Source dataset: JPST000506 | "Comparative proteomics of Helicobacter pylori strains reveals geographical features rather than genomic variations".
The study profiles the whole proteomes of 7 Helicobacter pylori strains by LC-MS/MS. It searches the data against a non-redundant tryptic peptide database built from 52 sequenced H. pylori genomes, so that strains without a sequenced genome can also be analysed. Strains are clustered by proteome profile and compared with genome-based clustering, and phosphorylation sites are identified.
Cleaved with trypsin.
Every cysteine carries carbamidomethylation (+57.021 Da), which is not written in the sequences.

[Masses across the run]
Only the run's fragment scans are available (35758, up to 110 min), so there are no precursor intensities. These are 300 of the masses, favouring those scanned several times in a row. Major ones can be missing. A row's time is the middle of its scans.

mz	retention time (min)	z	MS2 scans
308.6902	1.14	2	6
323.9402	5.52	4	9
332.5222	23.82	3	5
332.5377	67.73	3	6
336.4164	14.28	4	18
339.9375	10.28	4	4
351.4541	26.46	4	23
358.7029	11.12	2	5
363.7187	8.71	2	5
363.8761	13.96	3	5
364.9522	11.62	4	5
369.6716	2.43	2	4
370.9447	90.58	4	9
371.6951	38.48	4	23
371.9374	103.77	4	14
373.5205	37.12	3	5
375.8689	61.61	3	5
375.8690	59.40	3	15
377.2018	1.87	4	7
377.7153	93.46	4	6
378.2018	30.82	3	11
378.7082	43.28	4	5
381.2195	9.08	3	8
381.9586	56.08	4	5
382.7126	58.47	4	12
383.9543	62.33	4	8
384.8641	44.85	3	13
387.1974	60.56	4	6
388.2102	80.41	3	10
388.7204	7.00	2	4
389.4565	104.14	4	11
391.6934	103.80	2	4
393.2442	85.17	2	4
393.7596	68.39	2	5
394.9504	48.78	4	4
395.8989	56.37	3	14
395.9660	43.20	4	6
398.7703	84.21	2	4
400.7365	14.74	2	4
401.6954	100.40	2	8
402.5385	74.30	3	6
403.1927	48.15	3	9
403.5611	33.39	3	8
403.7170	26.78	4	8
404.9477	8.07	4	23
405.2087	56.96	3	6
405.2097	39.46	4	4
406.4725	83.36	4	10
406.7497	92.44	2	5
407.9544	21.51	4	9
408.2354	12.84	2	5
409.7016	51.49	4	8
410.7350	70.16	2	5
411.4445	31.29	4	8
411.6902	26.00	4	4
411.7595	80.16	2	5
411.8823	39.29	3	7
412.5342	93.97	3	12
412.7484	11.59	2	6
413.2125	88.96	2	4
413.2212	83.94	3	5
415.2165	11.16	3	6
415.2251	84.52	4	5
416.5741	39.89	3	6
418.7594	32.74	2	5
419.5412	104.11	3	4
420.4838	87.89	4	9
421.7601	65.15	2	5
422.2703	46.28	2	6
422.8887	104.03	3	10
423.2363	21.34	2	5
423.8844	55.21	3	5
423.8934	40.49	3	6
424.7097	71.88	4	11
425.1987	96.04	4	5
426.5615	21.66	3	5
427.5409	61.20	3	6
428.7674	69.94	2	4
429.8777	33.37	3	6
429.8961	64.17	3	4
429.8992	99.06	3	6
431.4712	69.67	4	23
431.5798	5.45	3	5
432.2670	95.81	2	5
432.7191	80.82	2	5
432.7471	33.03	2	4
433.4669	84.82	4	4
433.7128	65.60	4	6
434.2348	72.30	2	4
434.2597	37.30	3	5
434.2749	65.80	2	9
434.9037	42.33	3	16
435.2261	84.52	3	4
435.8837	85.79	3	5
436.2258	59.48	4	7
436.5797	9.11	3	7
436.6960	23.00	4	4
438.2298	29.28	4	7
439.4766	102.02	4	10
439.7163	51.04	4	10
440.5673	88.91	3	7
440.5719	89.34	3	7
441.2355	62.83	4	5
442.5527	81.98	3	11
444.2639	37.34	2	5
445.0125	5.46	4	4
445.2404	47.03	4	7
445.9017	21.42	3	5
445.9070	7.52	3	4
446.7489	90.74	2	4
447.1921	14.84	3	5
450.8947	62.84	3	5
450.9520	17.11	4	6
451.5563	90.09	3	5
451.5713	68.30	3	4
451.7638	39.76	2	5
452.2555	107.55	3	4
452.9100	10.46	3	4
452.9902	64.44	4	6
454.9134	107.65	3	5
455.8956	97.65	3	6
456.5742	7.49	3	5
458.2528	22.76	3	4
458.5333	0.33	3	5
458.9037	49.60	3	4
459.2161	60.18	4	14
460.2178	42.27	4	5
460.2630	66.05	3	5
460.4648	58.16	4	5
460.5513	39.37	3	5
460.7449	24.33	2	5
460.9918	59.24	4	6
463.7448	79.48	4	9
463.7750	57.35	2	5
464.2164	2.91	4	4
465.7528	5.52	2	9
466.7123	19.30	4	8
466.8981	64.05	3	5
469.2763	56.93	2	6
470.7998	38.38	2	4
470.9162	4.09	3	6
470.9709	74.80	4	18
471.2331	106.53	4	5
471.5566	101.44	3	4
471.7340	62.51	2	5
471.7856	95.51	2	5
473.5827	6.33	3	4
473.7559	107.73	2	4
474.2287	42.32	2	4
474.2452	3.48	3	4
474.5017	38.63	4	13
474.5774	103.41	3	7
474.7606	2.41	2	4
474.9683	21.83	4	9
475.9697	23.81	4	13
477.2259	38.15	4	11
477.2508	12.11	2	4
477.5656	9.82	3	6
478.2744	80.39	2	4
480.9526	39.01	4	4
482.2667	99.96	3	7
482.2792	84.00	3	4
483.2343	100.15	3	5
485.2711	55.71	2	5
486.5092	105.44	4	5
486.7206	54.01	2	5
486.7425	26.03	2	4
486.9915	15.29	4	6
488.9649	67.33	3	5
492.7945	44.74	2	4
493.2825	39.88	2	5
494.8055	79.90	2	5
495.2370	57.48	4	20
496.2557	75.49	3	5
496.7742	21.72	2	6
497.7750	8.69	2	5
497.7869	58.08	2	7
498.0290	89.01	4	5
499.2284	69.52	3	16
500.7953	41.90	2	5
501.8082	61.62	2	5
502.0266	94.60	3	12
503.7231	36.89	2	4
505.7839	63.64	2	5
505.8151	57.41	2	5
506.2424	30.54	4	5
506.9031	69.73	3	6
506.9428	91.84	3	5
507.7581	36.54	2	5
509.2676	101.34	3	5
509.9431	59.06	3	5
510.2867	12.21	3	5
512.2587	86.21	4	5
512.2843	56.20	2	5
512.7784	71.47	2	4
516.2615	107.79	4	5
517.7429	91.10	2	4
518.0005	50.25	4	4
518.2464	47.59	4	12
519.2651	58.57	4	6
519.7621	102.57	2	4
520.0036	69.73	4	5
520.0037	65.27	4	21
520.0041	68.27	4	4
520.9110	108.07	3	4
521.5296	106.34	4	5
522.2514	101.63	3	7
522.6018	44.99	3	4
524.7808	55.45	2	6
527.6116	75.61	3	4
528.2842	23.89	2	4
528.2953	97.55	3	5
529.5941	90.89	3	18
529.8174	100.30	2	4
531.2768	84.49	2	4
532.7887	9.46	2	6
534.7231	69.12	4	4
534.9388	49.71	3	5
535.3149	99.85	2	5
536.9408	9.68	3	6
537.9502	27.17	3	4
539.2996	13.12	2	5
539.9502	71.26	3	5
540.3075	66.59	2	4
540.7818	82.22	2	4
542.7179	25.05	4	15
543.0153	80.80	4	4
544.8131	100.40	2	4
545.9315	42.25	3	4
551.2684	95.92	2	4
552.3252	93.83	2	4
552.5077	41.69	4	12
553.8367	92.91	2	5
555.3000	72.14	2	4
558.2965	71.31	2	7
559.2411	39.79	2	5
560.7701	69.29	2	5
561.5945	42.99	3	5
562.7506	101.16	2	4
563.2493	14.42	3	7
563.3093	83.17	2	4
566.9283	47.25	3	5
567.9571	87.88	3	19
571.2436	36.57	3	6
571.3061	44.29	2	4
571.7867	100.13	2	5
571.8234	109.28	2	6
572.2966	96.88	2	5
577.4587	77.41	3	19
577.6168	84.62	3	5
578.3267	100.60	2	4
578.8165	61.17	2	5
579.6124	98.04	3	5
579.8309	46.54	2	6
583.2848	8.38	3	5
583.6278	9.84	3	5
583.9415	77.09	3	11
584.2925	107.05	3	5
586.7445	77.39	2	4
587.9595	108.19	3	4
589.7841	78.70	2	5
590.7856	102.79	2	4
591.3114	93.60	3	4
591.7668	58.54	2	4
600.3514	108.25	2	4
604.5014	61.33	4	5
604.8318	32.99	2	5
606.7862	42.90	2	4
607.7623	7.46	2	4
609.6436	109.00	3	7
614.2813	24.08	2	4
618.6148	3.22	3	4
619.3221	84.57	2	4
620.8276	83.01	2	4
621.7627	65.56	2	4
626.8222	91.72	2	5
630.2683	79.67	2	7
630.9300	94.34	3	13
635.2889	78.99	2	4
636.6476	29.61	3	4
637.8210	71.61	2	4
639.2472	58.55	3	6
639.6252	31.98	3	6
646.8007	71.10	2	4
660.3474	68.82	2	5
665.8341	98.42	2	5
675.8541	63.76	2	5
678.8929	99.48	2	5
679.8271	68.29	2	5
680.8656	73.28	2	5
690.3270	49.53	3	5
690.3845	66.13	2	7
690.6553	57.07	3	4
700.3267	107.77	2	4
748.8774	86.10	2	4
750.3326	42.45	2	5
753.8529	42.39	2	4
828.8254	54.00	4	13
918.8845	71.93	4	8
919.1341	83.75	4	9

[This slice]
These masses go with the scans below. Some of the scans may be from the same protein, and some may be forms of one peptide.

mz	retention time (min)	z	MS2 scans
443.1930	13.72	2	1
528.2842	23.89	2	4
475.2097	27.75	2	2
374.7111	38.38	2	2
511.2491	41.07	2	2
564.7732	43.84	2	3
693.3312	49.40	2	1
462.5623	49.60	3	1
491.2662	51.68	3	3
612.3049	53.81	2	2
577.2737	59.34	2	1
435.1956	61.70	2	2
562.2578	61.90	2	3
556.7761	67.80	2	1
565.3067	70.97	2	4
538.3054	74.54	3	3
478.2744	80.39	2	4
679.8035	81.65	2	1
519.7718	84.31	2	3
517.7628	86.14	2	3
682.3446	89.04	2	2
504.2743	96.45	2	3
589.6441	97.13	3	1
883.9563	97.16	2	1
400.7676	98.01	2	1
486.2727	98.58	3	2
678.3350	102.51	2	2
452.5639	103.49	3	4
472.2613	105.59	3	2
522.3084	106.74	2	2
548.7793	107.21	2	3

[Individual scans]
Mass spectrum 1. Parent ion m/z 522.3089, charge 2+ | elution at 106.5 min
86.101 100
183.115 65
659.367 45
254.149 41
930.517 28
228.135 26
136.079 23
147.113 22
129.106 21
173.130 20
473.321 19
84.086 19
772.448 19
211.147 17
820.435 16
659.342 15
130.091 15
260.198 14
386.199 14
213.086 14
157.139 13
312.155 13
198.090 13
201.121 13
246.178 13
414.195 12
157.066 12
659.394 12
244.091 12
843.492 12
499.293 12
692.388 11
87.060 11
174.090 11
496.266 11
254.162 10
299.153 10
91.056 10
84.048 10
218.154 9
Leading candidate: LSALGEGGLVK - 0.99
Protein: Bifunctional DNA-directed RNA polymerase subunit beta-beta' (rpoBC, O25806)
Peaks accounted for:
  147.113 y1
  173.130 a2
  201.121 b2
  244.091 GEG internal
  246.178 y2
  254.149 b3-H2O
  659.367 y7
  772.448 y8
  843.492 y9
  930.517 y10

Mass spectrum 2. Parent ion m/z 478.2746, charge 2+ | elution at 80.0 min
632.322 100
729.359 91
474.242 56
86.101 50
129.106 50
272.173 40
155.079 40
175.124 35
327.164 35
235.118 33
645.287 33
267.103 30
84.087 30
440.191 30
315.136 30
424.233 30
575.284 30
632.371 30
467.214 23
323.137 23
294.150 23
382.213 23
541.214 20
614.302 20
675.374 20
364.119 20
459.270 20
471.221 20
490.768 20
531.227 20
Leading candidate: LLPGTAMPR - 0.98
Protein: Cytochrome c1 (EC518_01925, A0A438XZN3)
Peaks accounted for:
  272.173 y2
  327.164 PGTA internal
  474.242 y4
  614.302 y6-H2O
  632.322 y6
  729.359 y7

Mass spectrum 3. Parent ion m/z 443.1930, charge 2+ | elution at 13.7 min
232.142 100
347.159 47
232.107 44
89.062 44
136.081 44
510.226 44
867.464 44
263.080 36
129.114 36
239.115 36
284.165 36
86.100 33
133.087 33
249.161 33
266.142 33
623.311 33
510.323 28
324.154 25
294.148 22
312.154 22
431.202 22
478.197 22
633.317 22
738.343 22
Leading candidate: M[+15.9949]DLYDGR - 0.99
Protein: Bifunctional DNA-directed RNA polymerase subunit beta-beta' (rpoBC, O25806)
Peaks accounted for:
  129.114 immonium R
  232.142 y2
  312.154 b3-CH4SO
  510.226 y4
  623.311 y5
  738.343 y6

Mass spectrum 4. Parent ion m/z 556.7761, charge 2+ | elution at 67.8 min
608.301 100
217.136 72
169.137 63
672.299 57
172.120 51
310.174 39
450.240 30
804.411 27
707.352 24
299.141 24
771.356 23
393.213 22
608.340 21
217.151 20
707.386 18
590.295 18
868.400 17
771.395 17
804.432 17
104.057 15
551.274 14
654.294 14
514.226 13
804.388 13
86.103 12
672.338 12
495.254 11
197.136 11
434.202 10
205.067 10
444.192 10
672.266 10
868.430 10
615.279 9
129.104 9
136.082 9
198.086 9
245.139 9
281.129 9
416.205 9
Leading candidate: MIPVGTGM[+15.9949]YK - 0.99
Protein: Bifunctional DNA-directed RNA polymerase subunit beta-beta' (rpoBC, O25806)
Peaks accounted for:
  217.136 a2
  299.141 y5-H2O(2+)
  310.174 y2
  393.213 y3-CH4SO
  514.226 y4
  608.301 y6-CH4SO
  615.279 y5
  654.294 y6-H2O
  672.299 y6
  771.356 y7
  868.430 y8

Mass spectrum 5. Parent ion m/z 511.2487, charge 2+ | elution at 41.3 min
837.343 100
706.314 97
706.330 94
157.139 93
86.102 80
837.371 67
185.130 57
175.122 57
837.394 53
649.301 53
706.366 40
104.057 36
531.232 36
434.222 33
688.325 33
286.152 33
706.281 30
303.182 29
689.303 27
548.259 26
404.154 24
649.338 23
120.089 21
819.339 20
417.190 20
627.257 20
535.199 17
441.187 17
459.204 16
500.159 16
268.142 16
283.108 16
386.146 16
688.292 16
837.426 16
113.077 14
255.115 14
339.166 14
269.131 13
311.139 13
Leading candidate: ALMGTNMQR - 0.99
Protein: Bifunctional DNA-directed RNA polymerase subunit beta-beta' (rpoBC, O25806)
Peaks accounted for:
  175.122 y1
  185.130 b2
  286.152 y2-NH3
  303.182 y2
  417.190 y3-NH3
  434.222 y3
  531.232 y4-NH3
  548.259 y4
  649.301 y5
  688.325 y6-H2O
  689.303 y6-NH3
  706.330 y6
  837.371 y7

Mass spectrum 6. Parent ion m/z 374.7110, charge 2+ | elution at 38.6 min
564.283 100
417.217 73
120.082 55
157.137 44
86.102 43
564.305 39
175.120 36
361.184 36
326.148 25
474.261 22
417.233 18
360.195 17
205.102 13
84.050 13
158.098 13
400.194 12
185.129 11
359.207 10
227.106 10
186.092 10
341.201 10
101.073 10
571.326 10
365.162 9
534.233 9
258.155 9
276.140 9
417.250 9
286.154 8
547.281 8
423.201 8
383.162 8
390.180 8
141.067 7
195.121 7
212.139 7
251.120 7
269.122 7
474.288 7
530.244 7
Leading candidate: ALFGGQR - 0.95
Protein: Bifunctional DNA-directed RNA polymerase subunit beta-beta' (rpoBC, O25806)
Peaks accounted for:
  120.082 immonium F
  175.120 y1
  185.129 b2
  286.154 y2-NH3
  360.195 y3
  400.194 y4-NH3
  417.217 y4
  564.283 y5

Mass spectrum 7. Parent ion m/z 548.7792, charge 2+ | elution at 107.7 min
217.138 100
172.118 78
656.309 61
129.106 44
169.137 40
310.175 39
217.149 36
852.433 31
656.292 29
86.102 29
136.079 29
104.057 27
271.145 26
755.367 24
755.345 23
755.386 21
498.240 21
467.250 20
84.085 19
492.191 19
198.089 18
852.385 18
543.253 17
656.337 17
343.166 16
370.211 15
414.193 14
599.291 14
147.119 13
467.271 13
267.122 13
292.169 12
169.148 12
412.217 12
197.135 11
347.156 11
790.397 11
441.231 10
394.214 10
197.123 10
Relative to scan 4, this peptide measures about 15.99 Da lighter. Shared peaks include scan 4's y2. Shifted by that mass: scan 4's y4 to 498.240, y5 to 599.291, y6 to 656.309, y7 to 755.367, y8 to 852.433.
Leading candidate: MIPVGTGMYK - 0.99
Protein: Bifunctional DNA-directed RNA polymerase subunit beta-beta' (rpoBC, O25806)
Peaks accounted for:
  217.138 a2
  292.169 y2-H2O
  310.175 y2
  412.217 PVGTG internal
  498.240 y4
  599.291 y5
  656.309 y6
  656.337 b7
  755.367 y7
  852.433 y8

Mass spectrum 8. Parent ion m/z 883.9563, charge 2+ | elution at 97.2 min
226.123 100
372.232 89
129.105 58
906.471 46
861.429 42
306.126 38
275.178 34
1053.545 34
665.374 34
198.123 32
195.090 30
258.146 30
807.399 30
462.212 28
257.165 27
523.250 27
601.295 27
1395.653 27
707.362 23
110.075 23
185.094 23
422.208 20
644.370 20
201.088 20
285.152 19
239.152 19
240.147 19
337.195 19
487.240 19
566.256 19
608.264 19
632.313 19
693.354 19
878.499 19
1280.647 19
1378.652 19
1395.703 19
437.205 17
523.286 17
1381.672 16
Leading candidate: AKGEHGLNVFINDPQK - 0.90
Protein: Cytochrome c1 (EC518_01925, A0A438XZN3)
Peaks accounted for:
  239.152 b3-H2O
  257.165 b3
  258.146 y2-NH3
  285.152 GLN internal
  601.295 y5
  665.374 a7
  693.354 b7
  807.399 b8
  906.471 b9
  1053.545 b10
  1378.652 b13-NH3
  1395.703 b13

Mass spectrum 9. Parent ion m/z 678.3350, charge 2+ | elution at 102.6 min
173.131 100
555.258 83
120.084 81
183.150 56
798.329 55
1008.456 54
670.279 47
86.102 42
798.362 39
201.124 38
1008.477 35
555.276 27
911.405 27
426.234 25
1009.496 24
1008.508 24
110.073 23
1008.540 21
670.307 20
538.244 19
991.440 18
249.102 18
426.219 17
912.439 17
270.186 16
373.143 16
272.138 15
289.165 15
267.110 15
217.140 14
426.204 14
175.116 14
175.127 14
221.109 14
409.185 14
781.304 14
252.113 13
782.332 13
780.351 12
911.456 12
Leading candidate: SIFPIQDEHNR - 0.99
Protein: Bifunctional DNA-directed RNA polymerase subunit beta-beta' (rpoBC, O25806)
Peaks accounted for:
  110.073 immonium H
  173.131 a2
  175.116 y1
  201.124 b2
  267.110 EH internal
  272.138 y2-NH3
  289.165 y2
  409.185 y3-NH3
  426.219 y3
  538.244 y4-NH3
  555.258 y4
  670.279 y5
  780.351 y6-H2O
  781.304 y6-NH3
  798.362 y6
  912.439 b8-H2O
  991.440 y8-NH3
  1008.477 y8

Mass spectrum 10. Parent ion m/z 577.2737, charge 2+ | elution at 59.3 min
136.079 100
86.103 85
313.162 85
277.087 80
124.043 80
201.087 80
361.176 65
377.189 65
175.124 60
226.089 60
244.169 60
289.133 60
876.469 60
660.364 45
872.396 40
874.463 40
Leading candidate: none found

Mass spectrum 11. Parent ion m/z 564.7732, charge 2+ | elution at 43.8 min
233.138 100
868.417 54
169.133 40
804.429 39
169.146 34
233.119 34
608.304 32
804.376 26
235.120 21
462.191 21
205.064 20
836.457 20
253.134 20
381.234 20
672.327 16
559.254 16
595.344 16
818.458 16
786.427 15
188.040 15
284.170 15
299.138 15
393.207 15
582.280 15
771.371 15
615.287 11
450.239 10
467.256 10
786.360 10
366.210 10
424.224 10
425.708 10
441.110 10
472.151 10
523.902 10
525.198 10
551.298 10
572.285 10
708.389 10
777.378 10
Compared with scan 4, this peptide measures about 15.99 Da heavier. Shared peaks include scan 4's y5, y7 and y8.
Leading candidate: M[+15.9949]IPVGTGM[+15.9949]YK - 0.90
Protein: Bifunctional DNA-directed RNA polymerase subunit beta-beta' (rpoBC, O25806)
Peaks accounted for:
  299.138 y5-H2O(2+)
  425.708 y8-H2O(2+)
  608.304 y6-CH4SO
  615.287 y5
  672.327 b7
  771.371 y7
  804.429 y8-CH4SO
  868.417 y8

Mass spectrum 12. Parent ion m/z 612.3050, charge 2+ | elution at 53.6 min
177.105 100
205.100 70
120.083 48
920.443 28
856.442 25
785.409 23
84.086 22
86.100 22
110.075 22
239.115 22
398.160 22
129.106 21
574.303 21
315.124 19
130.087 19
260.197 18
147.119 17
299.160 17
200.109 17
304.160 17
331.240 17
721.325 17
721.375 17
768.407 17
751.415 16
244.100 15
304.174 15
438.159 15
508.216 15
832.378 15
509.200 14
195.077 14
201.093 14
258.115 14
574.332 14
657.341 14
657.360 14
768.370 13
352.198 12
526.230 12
Leading candidate: GFVAQM[+15.9949]GGEAIK - 0.90
Protein: Bifunctional DNA-directed RNA polymerase subunit beta-beta' (rpoBC, O25806)
Peaks accounted for:
  120.083 immonium F
  130.087 y1-NH3
  177.105 a2
  205.100 b2
  260.197 y2
  304.160 b3
  331.240 y3
  657.360 y7-CH4SO
  785.409 y8-CH4SO
  832.378 y8-NH3
  920.443 y9

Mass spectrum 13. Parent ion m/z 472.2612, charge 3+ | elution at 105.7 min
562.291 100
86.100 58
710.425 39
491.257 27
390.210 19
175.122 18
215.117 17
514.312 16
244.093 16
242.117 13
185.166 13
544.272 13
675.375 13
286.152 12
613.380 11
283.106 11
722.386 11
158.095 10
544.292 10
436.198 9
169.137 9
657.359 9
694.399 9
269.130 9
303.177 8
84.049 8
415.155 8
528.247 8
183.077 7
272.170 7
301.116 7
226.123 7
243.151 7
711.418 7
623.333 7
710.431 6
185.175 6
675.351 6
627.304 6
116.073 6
Leading candidate: VLDQGNIIATSAGR - 0.99
Protein: Bifunctional DNA-directed RNA polymerase subunit beta-beta' (rpoBC, O25806)
Peaks accounted for:
  158.095 y1-NH3
  175.122 y1
  185.166 a2
  215.117 y2-NH3
  244.093 DQ internal
  286.152 y3-NH3
  303.177 y3
  390.210 y4
  415.155 DQGN internal
  491.257 y5
  544.292 y11(2+)
  562.291 y6
  627.304 b6
  657.359 y7-H2O
  675.375 y7
  722.386 b7-H2O

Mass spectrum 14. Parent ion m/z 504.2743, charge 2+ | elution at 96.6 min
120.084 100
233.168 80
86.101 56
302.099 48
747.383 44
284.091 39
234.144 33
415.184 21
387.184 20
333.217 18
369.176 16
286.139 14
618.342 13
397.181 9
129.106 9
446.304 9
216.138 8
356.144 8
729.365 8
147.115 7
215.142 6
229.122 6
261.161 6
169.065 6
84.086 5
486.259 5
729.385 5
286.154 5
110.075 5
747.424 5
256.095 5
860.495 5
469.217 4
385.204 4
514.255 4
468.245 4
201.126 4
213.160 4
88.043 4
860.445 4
Leading candidate: FIEGDLVSK - 0.99
Protein: Bifunctional DNA-directed RNA polymerase subunit beta-beta' (rpoBC, O25806)
Peaks accounted for:
  120.084 immonium F
  147.115 y1
  215.142 y4-NH3(2+)
  216.138 y2-H2O
  233.168 a2
  234.144 y2
  261.161 b2
  284.091 EGD-H2O internal
  302.099 EGD internal
  333.217 y3
  415.184 IEGD internal
  446.304 y4
  618.342 y6
  729.385 y7-H2O
  747.383 y7
  860.495 y8

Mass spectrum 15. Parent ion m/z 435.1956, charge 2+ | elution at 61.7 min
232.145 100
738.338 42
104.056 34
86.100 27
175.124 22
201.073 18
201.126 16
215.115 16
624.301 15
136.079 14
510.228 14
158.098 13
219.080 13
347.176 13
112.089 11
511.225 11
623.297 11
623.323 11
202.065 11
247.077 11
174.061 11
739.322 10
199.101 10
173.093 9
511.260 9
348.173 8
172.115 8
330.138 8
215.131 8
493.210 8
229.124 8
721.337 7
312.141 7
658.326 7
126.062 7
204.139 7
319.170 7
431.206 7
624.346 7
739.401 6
Compared with scan 3, the neutral mass is about 15.99 Da lighter. The peaks in common include that scan's y2, y4, y5 and y6.
Leading candidate: MDLYDGR - 0.99
Protein: Bifunctional DNA-directed RNA polymerase subunit beta-beta' (rpoBC, O25806)
Peaks accounted for:
  104.056 immonium M
  112.089 immonium R-NH3
  136.079 immonium Y
  175.124 y1
  215.115 y2-NH3
  219.080 a2
  232.145 y2
  247.077 b2
  330.138 y3-NH3
  347.176 y3
  493.210 y4-NH3
  510.228 y4
  623.323 y5
  738.338 y6

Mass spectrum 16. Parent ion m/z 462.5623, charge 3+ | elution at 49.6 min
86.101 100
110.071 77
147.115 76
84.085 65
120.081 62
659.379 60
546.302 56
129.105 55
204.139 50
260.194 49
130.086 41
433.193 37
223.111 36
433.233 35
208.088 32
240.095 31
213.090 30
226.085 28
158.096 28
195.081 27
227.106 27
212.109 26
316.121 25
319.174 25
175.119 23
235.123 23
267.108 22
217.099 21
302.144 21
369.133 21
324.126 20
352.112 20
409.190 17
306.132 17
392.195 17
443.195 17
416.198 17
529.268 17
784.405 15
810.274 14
Leading candidate: EQENPEILNGSR - 0.90
Protein: Signal recognition particle protein (ffh, P56005)
Peaks accounted for:
  175.119 y1
  240.095 b2-H2O
  302.144 y3-NH3
  319.174 y3
  529.268 y5-NH3
  546.302 y5
  659.379 y6

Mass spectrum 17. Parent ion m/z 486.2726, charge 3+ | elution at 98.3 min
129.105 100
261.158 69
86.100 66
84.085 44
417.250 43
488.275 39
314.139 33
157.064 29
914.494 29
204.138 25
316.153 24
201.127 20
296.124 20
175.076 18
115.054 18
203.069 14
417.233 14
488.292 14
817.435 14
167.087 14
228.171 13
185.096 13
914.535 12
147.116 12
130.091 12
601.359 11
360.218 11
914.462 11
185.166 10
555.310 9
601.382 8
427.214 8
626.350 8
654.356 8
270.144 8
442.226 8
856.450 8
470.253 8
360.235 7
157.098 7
Leading candidate: SDIVKPSELAGVGGK - 0.99
Protein: Bifunctional DNA-directed RNA polymerase subunit beta-beta' (rpoBC, O25806)
Peaks accounted for:
  129.105 y1-H2O
  147.116 y1
  175.076 a2
  203.069 b2
  204.138 y2
  261.158 y3
  296.124 PSE-H2O internal
  314.139 PSE internal
  316.153 b3
  360.218 y4
  417.250 y5
  488.275 y6
  601.359 y7
  817.435 y9
  856.450 b8
  914.494 y10

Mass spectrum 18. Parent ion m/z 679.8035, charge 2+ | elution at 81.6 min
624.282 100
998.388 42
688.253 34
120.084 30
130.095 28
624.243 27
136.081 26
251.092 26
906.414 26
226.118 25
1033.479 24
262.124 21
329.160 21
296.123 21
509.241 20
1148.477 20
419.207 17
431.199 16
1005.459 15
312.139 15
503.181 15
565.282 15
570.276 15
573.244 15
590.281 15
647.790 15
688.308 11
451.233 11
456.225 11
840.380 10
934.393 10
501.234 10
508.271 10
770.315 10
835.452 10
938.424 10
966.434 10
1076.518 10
Leading candidate: DGRPM[+15.9949]DYFVDK - 0.90
Protein: a variant or close relative of Bifunctional DNA-directed RNA polymerase subunit beta-beta' (rpoBC, O25806)
Peaks accounted for:
  329.160 b3
  508.271 y4
  573.244 b5
  998.388 b8
  1033.479 b9-CH4SO

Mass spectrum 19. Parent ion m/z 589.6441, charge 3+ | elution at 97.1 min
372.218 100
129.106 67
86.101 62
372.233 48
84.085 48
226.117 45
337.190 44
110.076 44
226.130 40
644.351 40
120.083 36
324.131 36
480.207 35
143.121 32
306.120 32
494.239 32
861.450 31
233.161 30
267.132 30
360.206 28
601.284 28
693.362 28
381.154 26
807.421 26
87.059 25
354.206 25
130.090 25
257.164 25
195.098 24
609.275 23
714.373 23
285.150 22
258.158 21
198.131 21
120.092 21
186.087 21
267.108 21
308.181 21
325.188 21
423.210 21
The same neutral mass as scan 8, in a different charge state and at about the same time. The peaks in common include scan 8's b3, b7 and y5.
Leading candidate: AKGEHGLNVFINDPQK - 0.90
Protein: Cytochrome c1 (EC518_01925, A0A438XZN3)
Peaks accounted for:
  120.083 immonium F
  257.164 b3
  372.218 y3
  601.284 y5
  693.362 b7
  714.373 y6
  807.421 b8
  861.450 y7

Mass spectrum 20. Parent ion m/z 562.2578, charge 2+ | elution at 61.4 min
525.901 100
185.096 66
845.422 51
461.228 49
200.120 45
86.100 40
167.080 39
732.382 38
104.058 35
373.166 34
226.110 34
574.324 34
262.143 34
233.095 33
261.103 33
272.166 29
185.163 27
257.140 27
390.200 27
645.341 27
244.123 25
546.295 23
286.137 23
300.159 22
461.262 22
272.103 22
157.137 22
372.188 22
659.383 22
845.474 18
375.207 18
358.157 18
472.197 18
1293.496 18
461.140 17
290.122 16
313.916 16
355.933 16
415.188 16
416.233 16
Leading candidate: EMMSAIAQDK - 0.99
Protein: a variant or close relative of Bifunctional DNA-directed RNA polymerase subunit beta-beta' (rpoBC, O25806)
Peaks accounted for:
  233.095 a2
  262.143 y2
  372.188 y3-H2O
  373.166 y3-NH3
  390.200 y3
  461.228 y4
  574.324 y5
  732.382 y7
  845.422 y8-H2O

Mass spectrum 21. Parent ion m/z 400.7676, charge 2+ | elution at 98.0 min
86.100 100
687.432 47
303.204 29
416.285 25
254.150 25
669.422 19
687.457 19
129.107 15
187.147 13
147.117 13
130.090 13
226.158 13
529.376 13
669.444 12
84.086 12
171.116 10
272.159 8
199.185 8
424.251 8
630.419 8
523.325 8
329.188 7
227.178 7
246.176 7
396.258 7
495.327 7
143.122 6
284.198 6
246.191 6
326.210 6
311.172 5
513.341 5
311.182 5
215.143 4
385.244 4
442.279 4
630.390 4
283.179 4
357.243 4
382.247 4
Leading candidate: IGTLLGVK - 0.99
Protein: Bifunctional DNA-directed RNA polymerase subunit beta-beta' (rpoBC, O25806)
Peaks accounted for:
  171.116 b2
  246.176 y2
  254.150 b3-H2O
  272.159 b3
  284.198 LLG internal
  303.204 y3
  385.244 b4
  416.285 y4
  529.376 y5
  630.419 y6
  669.422 y7-H2O
  687.432 y7

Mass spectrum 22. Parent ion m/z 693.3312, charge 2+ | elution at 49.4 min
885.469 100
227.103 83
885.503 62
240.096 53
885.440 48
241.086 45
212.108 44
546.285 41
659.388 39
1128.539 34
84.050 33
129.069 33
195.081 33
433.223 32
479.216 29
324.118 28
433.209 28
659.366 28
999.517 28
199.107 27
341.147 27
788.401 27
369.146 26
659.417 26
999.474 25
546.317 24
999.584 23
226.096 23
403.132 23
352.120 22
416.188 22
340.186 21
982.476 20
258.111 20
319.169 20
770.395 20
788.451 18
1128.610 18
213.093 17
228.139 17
Leading candidate: EQENPEILNGSR - 0.99
Protein: Signal recognition particle protein (ffh, P56005)
Peaks accounted for:
  240.096 b2-H2O
  241.086 b2-NH3
  258.111 b2
  319.169 y3
  340.186 PEI internal
  369.146 b3-H2O
  416.188 y4-NH3
  433.209 y4
  546.285 y5
  659.388 y6
  770.395 y7-H2O
  885.469 y8
  982.476 y9-NH3
  999.517 y9
  1128.539 y10

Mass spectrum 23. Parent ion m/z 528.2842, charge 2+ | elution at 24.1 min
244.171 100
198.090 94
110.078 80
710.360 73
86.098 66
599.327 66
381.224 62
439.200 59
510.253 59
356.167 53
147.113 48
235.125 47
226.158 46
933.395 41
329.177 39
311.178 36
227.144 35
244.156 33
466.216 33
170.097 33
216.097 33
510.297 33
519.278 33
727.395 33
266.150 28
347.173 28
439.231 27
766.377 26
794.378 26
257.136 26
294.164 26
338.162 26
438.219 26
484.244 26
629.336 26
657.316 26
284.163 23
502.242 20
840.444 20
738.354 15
Leading candidate: QSIQAFHPK - 0.98
Protein: Bifunctional DNA-directed RNA polymerase subunit beta-beta' (rpoBC, O25806)
Peaks accounted for:
  86.098 immonium L/I
  147.113 y1
  198.090 b2-H2O
  216.097 b2
  329.177 b3
  381.224 y3
  439.231 b4-H2O
  519.278 precursor-H2O(2+)
  599.327 y5
  710.360 y6-NH3
  727.395 y6

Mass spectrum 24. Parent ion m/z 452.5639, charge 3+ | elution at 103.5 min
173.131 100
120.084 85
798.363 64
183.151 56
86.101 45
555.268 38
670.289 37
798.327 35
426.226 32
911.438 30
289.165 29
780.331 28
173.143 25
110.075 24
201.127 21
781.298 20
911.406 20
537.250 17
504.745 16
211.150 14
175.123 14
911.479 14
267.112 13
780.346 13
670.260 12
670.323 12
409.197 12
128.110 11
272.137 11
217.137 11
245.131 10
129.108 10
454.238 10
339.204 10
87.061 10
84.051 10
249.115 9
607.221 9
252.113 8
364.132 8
Same neutral mass as scan 9, at another charge. Shared peaks include scan 9's b2, y2, y3, y4, y5 and y6.
Leading candidate: SIFPIQDEHNR - 0.99
Protein: Bifunctional DNA-directed RNA polymerase subunit beta-beta' (rpoBC, O25806)
Peaks accounted for:
  110.075 immonium H
  120.084 immonium F
  173.131 a2
  175.123 y1
  201.127 b2
  217.137 FP-CO internal
  245.131 FP internal
  252.113 HN internal
  267.112 EH internal
  272.137 y2-NH3
  289.165 y2
  339.204 PIQ internal
  409.197 y3-NH3
  426.226 y3
  504.745 y8(2+)
  537.250 y4-H2O
  555.268 y4
  670.289 y5
  780.346 y6-H2O
  798.363 y6
  911.438 y7

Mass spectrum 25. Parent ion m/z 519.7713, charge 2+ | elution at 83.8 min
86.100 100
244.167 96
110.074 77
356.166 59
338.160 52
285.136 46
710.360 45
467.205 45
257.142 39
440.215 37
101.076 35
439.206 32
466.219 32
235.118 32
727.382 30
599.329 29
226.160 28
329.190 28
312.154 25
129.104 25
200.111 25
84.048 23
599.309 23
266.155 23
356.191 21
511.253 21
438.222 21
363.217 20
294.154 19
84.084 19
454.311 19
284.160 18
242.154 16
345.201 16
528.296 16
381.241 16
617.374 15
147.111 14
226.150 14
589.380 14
Compared with scan 23, this peptide measures about 17.03 Da lighter. The peaks in common include that scan's y1, y5 and y6. Shifted by that mass: that scan's b3 to 312.154.
Leading candidate: [-17.0265]-QSIQAFHPK - 0.99
Protein: Bifunctional DNA-directed RNA polymerase subunit beta-beta' (rpoBC, O25806)
Peaks accounted for:
  110.074 immonium H
  147.111 y1
  244.167 y2
  284.160 a3
  312.154 b3
  440.215 b4
  511.253 b5
  528.296 y4
  599.329 y5
  710.360 y6-NH3
  727.382 y6

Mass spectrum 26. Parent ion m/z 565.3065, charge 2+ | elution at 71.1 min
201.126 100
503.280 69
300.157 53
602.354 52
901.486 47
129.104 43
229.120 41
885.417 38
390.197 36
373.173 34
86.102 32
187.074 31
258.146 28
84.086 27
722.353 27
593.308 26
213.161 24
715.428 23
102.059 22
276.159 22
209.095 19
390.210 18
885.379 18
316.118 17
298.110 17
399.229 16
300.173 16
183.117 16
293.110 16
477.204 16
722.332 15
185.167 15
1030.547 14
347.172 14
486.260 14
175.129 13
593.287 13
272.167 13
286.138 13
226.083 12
Leading candidate: VEGEIVLNEK - 0.99
Protein: Bifunctional DNA-directed RNA polymerase subunit beta-beta' (rpoBC, O25806)
Peaks accounted for:
  201.126 a2
  229.120 b2
  258.146 a3
  276.159 y2
  286.138 b3
  300.157 GEI internal
  373.173 y3-NH3
  390.197 y3
  486.260 y4-NH3
  503.280 y4
  602.354 y5
  715.428 y6
  901.486 y8
  1030.547 y9

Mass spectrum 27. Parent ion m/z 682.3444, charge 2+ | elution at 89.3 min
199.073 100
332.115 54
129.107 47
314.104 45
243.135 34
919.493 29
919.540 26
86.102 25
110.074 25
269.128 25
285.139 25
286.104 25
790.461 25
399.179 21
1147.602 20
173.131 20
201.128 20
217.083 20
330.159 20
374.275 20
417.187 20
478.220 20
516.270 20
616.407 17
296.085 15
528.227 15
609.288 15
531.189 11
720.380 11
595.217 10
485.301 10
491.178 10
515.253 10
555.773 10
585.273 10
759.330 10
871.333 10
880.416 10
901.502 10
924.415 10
Leading candidate: DTDLESSLEVKK - 0.99
Protein: Signal recognition particle protein (ffh, P56005)
Peaks accounted for:
  199.073 b2-H2O
  217.083 b2
  314.104 b3-H2O
  332.115 b3
  374.275 y3
  485.301 y4-H2O
  609.288 b11(2+)
  616.407 y5
  790.461 y7
  901.502 y8-H2O
  919.493 y8
  1147.602 y10

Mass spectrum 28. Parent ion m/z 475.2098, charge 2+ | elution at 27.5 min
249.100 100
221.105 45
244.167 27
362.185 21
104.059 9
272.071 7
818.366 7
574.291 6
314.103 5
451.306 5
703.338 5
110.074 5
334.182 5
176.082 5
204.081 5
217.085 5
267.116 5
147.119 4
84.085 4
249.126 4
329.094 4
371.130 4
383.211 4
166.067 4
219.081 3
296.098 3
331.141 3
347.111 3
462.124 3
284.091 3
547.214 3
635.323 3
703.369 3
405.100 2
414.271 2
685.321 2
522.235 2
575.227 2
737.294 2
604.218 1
Leading candidate: MDECGLPK - 0.99
Protein: Bifunctional DNA-directed RNA polymerase subunit beta-beta' (rpoBC, O25806)
Peaks accounted for:
  219.081 a2
  244.167 y2
  414.271 y4
  574.291 y5
  685.321 y6-H2O
  703.338 y6
  818.366 y7

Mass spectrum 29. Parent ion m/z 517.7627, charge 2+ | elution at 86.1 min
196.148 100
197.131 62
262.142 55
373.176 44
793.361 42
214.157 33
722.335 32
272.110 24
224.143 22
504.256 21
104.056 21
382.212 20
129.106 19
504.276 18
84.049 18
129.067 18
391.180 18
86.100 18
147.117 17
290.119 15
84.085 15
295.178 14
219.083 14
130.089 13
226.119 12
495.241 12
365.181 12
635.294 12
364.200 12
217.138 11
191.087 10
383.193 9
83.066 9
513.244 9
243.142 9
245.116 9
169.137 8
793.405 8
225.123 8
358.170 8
Leading candidate: QIASMLEDK - 0.99
Protein: a variant or close relative of Bifunctional DNA-directed RNA polymerase subunit beta-beta' (rpoBC, O25806)
Peaks accounted for:
  214.157 a2
  224.143 b2-H2O
  225.123 b2-NH3
  245.116 y2-NH3
  262.142 y2
  295.178 b3-H2O
  373.176 y3-H2O
  382.212 b4-H2O
  383.193 b4-NH3
  391.180 y3
  504.276 y4
  513.244 b5-H2O
  635.294 y5
  722.335 y6
  793.361 y7

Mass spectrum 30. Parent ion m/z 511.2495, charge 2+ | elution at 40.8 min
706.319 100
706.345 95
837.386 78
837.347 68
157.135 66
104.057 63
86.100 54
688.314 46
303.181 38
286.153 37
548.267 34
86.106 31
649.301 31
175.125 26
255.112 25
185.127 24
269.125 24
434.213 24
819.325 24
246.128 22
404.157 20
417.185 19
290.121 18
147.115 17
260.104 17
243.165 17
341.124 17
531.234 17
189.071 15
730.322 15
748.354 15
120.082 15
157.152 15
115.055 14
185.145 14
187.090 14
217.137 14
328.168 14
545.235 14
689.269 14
Same precursor as scan 5. Recurring here: scan 5's b2, y2, y3, y4, y5, y6 and y7.
Leading candidate: ALMGTNMQR - 0.99
Protein: Bifunctional DNA-directed RNA polymerase subunit beta-beta' (rpoBC, O25806)
Peaks accounted for:
  157.135 a2
  185.127 b2
  260.104 MQ internal
  286.153 y2-NH3
  303.181 y2
  404.157 MGTN internal
  417.185 y3-NH3
  434.213 y3
  531.234 y4-NH3
  548.267 y4
  649.301 y5
  688.314 y6-H2O
  706.319 y6
  837.386 y7

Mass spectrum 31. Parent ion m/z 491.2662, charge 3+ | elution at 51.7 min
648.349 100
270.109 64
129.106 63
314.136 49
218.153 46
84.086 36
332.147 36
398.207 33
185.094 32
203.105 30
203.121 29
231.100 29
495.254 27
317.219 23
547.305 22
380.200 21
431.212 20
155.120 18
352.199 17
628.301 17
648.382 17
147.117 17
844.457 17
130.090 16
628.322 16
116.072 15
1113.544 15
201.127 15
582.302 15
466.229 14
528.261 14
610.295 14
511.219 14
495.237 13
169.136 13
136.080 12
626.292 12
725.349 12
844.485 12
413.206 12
Leading candidate: VMKPGDPVTTEVAK - 0.90
Protein: Bifunctional DNA-directed RNA polymerase subunit beta-beta' (rpoBC, O25806)
Peaks accounted for:
  147.117 y1
  201.127 y2-NH3
  203.121 a2
  218.153 y2
  270.109 PGD internal
  314.136 TTE-H2O internal
  317.219 y3
  332.147 TTE internal
  398.207 KPGD internal
  413.206 DPVT internal
  466.229 PGDPV internal
  547.305 y5
  610.295 b6-H2O
  628.322 b6
  648.349 y6
  844.485 y8

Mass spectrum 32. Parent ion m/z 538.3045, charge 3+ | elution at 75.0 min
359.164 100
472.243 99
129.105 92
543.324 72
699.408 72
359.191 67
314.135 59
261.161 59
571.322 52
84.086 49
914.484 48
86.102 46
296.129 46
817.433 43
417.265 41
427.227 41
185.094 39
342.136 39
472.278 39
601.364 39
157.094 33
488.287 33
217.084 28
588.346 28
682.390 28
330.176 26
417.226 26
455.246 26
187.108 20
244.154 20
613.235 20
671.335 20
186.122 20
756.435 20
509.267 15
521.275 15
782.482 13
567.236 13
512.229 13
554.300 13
Against scan 17, the neutral mass is about 156.10 Da heavier. Recurring here: scan 17's y6, y7, y9 and y10. Shifted by that mass: scan 17's b2 to 359.164 (b3 here), b3 to 472.243 (b4 here).
Leading candidate: RSDIVKPSELAGVGGK - 0.90
Protein: Bifunctional DNA-directed RNA polymerase subunit beta-beta' (rpoBC, O25806)
Peaks accounted for:
  186.122 y2-H2O
  187.108 y2-NH3
  342.136 b3-NH3
  359.164 b3
  472.243 b4
  488.287 y6
  543.324 a5
  554.300 b5-NH3
  571.322 b5
  601.364 y7
  682.390 b6-NH3
  699.408 b6
  817.433 y9
  914.484 y10

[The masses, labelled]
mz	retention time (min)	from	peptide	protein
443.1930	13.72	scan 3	M[+15.9949]DLYDGR	rpoBC
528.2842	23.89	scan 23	QSIQAFHPK	rpoBC
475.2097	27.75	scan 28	MDECGLPK	rpoBC
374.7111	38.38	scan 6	ALFGGQR	rpoBC
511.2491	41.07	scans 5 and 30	ALMGTNMQR	rpoBC
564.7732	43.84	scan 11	M[+15.9949]IPVGTGM[+15.9949]YK	rpoBC
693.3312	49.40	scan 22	EQENPEILNGSR	ffh
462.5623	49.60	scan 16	EQENPEILNGSR	ffh
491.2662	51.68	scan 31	VMKPGDPVTTEVAK	rpoBC
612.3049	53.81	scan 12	GFVAQM[+15.9949]GGEAIK	rpoBC
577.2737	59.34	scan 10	unassigned	-
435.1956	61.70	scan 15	MDLYDGR	rpoBC
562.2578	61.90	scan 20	EMMSAIAQDK	a variant or close relative of rpoBC
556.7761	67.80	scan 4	MIPVGTGM[+15.9949]YK	rpoBC
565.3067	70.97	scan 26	VEGEIVLNEK	rpoBC
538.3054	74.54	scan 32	RSDIVKPSELAGVGGK	rpoBC
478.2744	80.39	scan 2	LLPGTAMPR	Cytochrome c1 (A0A438XZN3)
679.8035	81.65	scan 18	DGRPM[+15.9949]DYFVDK	a variant or close relative of rpoBC
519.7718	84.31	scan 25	[-17.0265]-QSIQAFHPK	rpoBC
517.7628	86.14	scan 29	QIASMLEDK	a variant or close relative of rpoBC
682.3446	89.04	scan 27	DTDLESSLEVKK	ffh
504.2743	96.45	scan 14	FIEGDLVSK	rpoBC
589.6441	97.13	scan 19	AKGEHGLNVFINDPQK	Cytochrome c1 (A0A438XZN3)
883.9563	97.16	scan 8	AKGEHGLNVFINDPQK	Cytochrome c1 (A0A438XZN3)
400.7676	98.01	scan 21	IGTLLGVK	rpoBC
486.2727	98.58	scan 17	SDIVKPSELAGVGGK	rpoBC
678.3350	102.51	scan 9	SIFPIQDEHNR	rpoBC
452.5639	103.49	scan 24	SIFPIQDEHNR	rpoBC
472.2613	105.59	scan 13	VLDQGNIIATSAGR	rpoBC
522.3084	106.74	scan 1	LSALGEGGLVK	rpoBC
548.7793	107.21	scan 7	MIPVGTGMYK	rpoBC

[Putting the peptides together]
- Scans 1, 3, 4, 5, 6, 7, 9, 11, 12, 13, 14, 15, 17, 18, 20, 21, 23, 24, 25, 26, 28, 29, 30, 31 and 32: 19 peptides of Bifunctional DNA-directed RNA polymerase subunit beta-beta' (rpoBC, O25806) or of its close relatives.
- Scans 2, 8 and 19: 2 peptides of Cytochrome c1 (EC518_01925, A0A438XZN3). These scans cover residues 205-229 of its 285 residues.
- Scans 16, 22 and 27: 2 peptides of Signal recognition particle protein (ffh, P56005). These scans cover residues 357-368 and 380-391 of its 448 residues.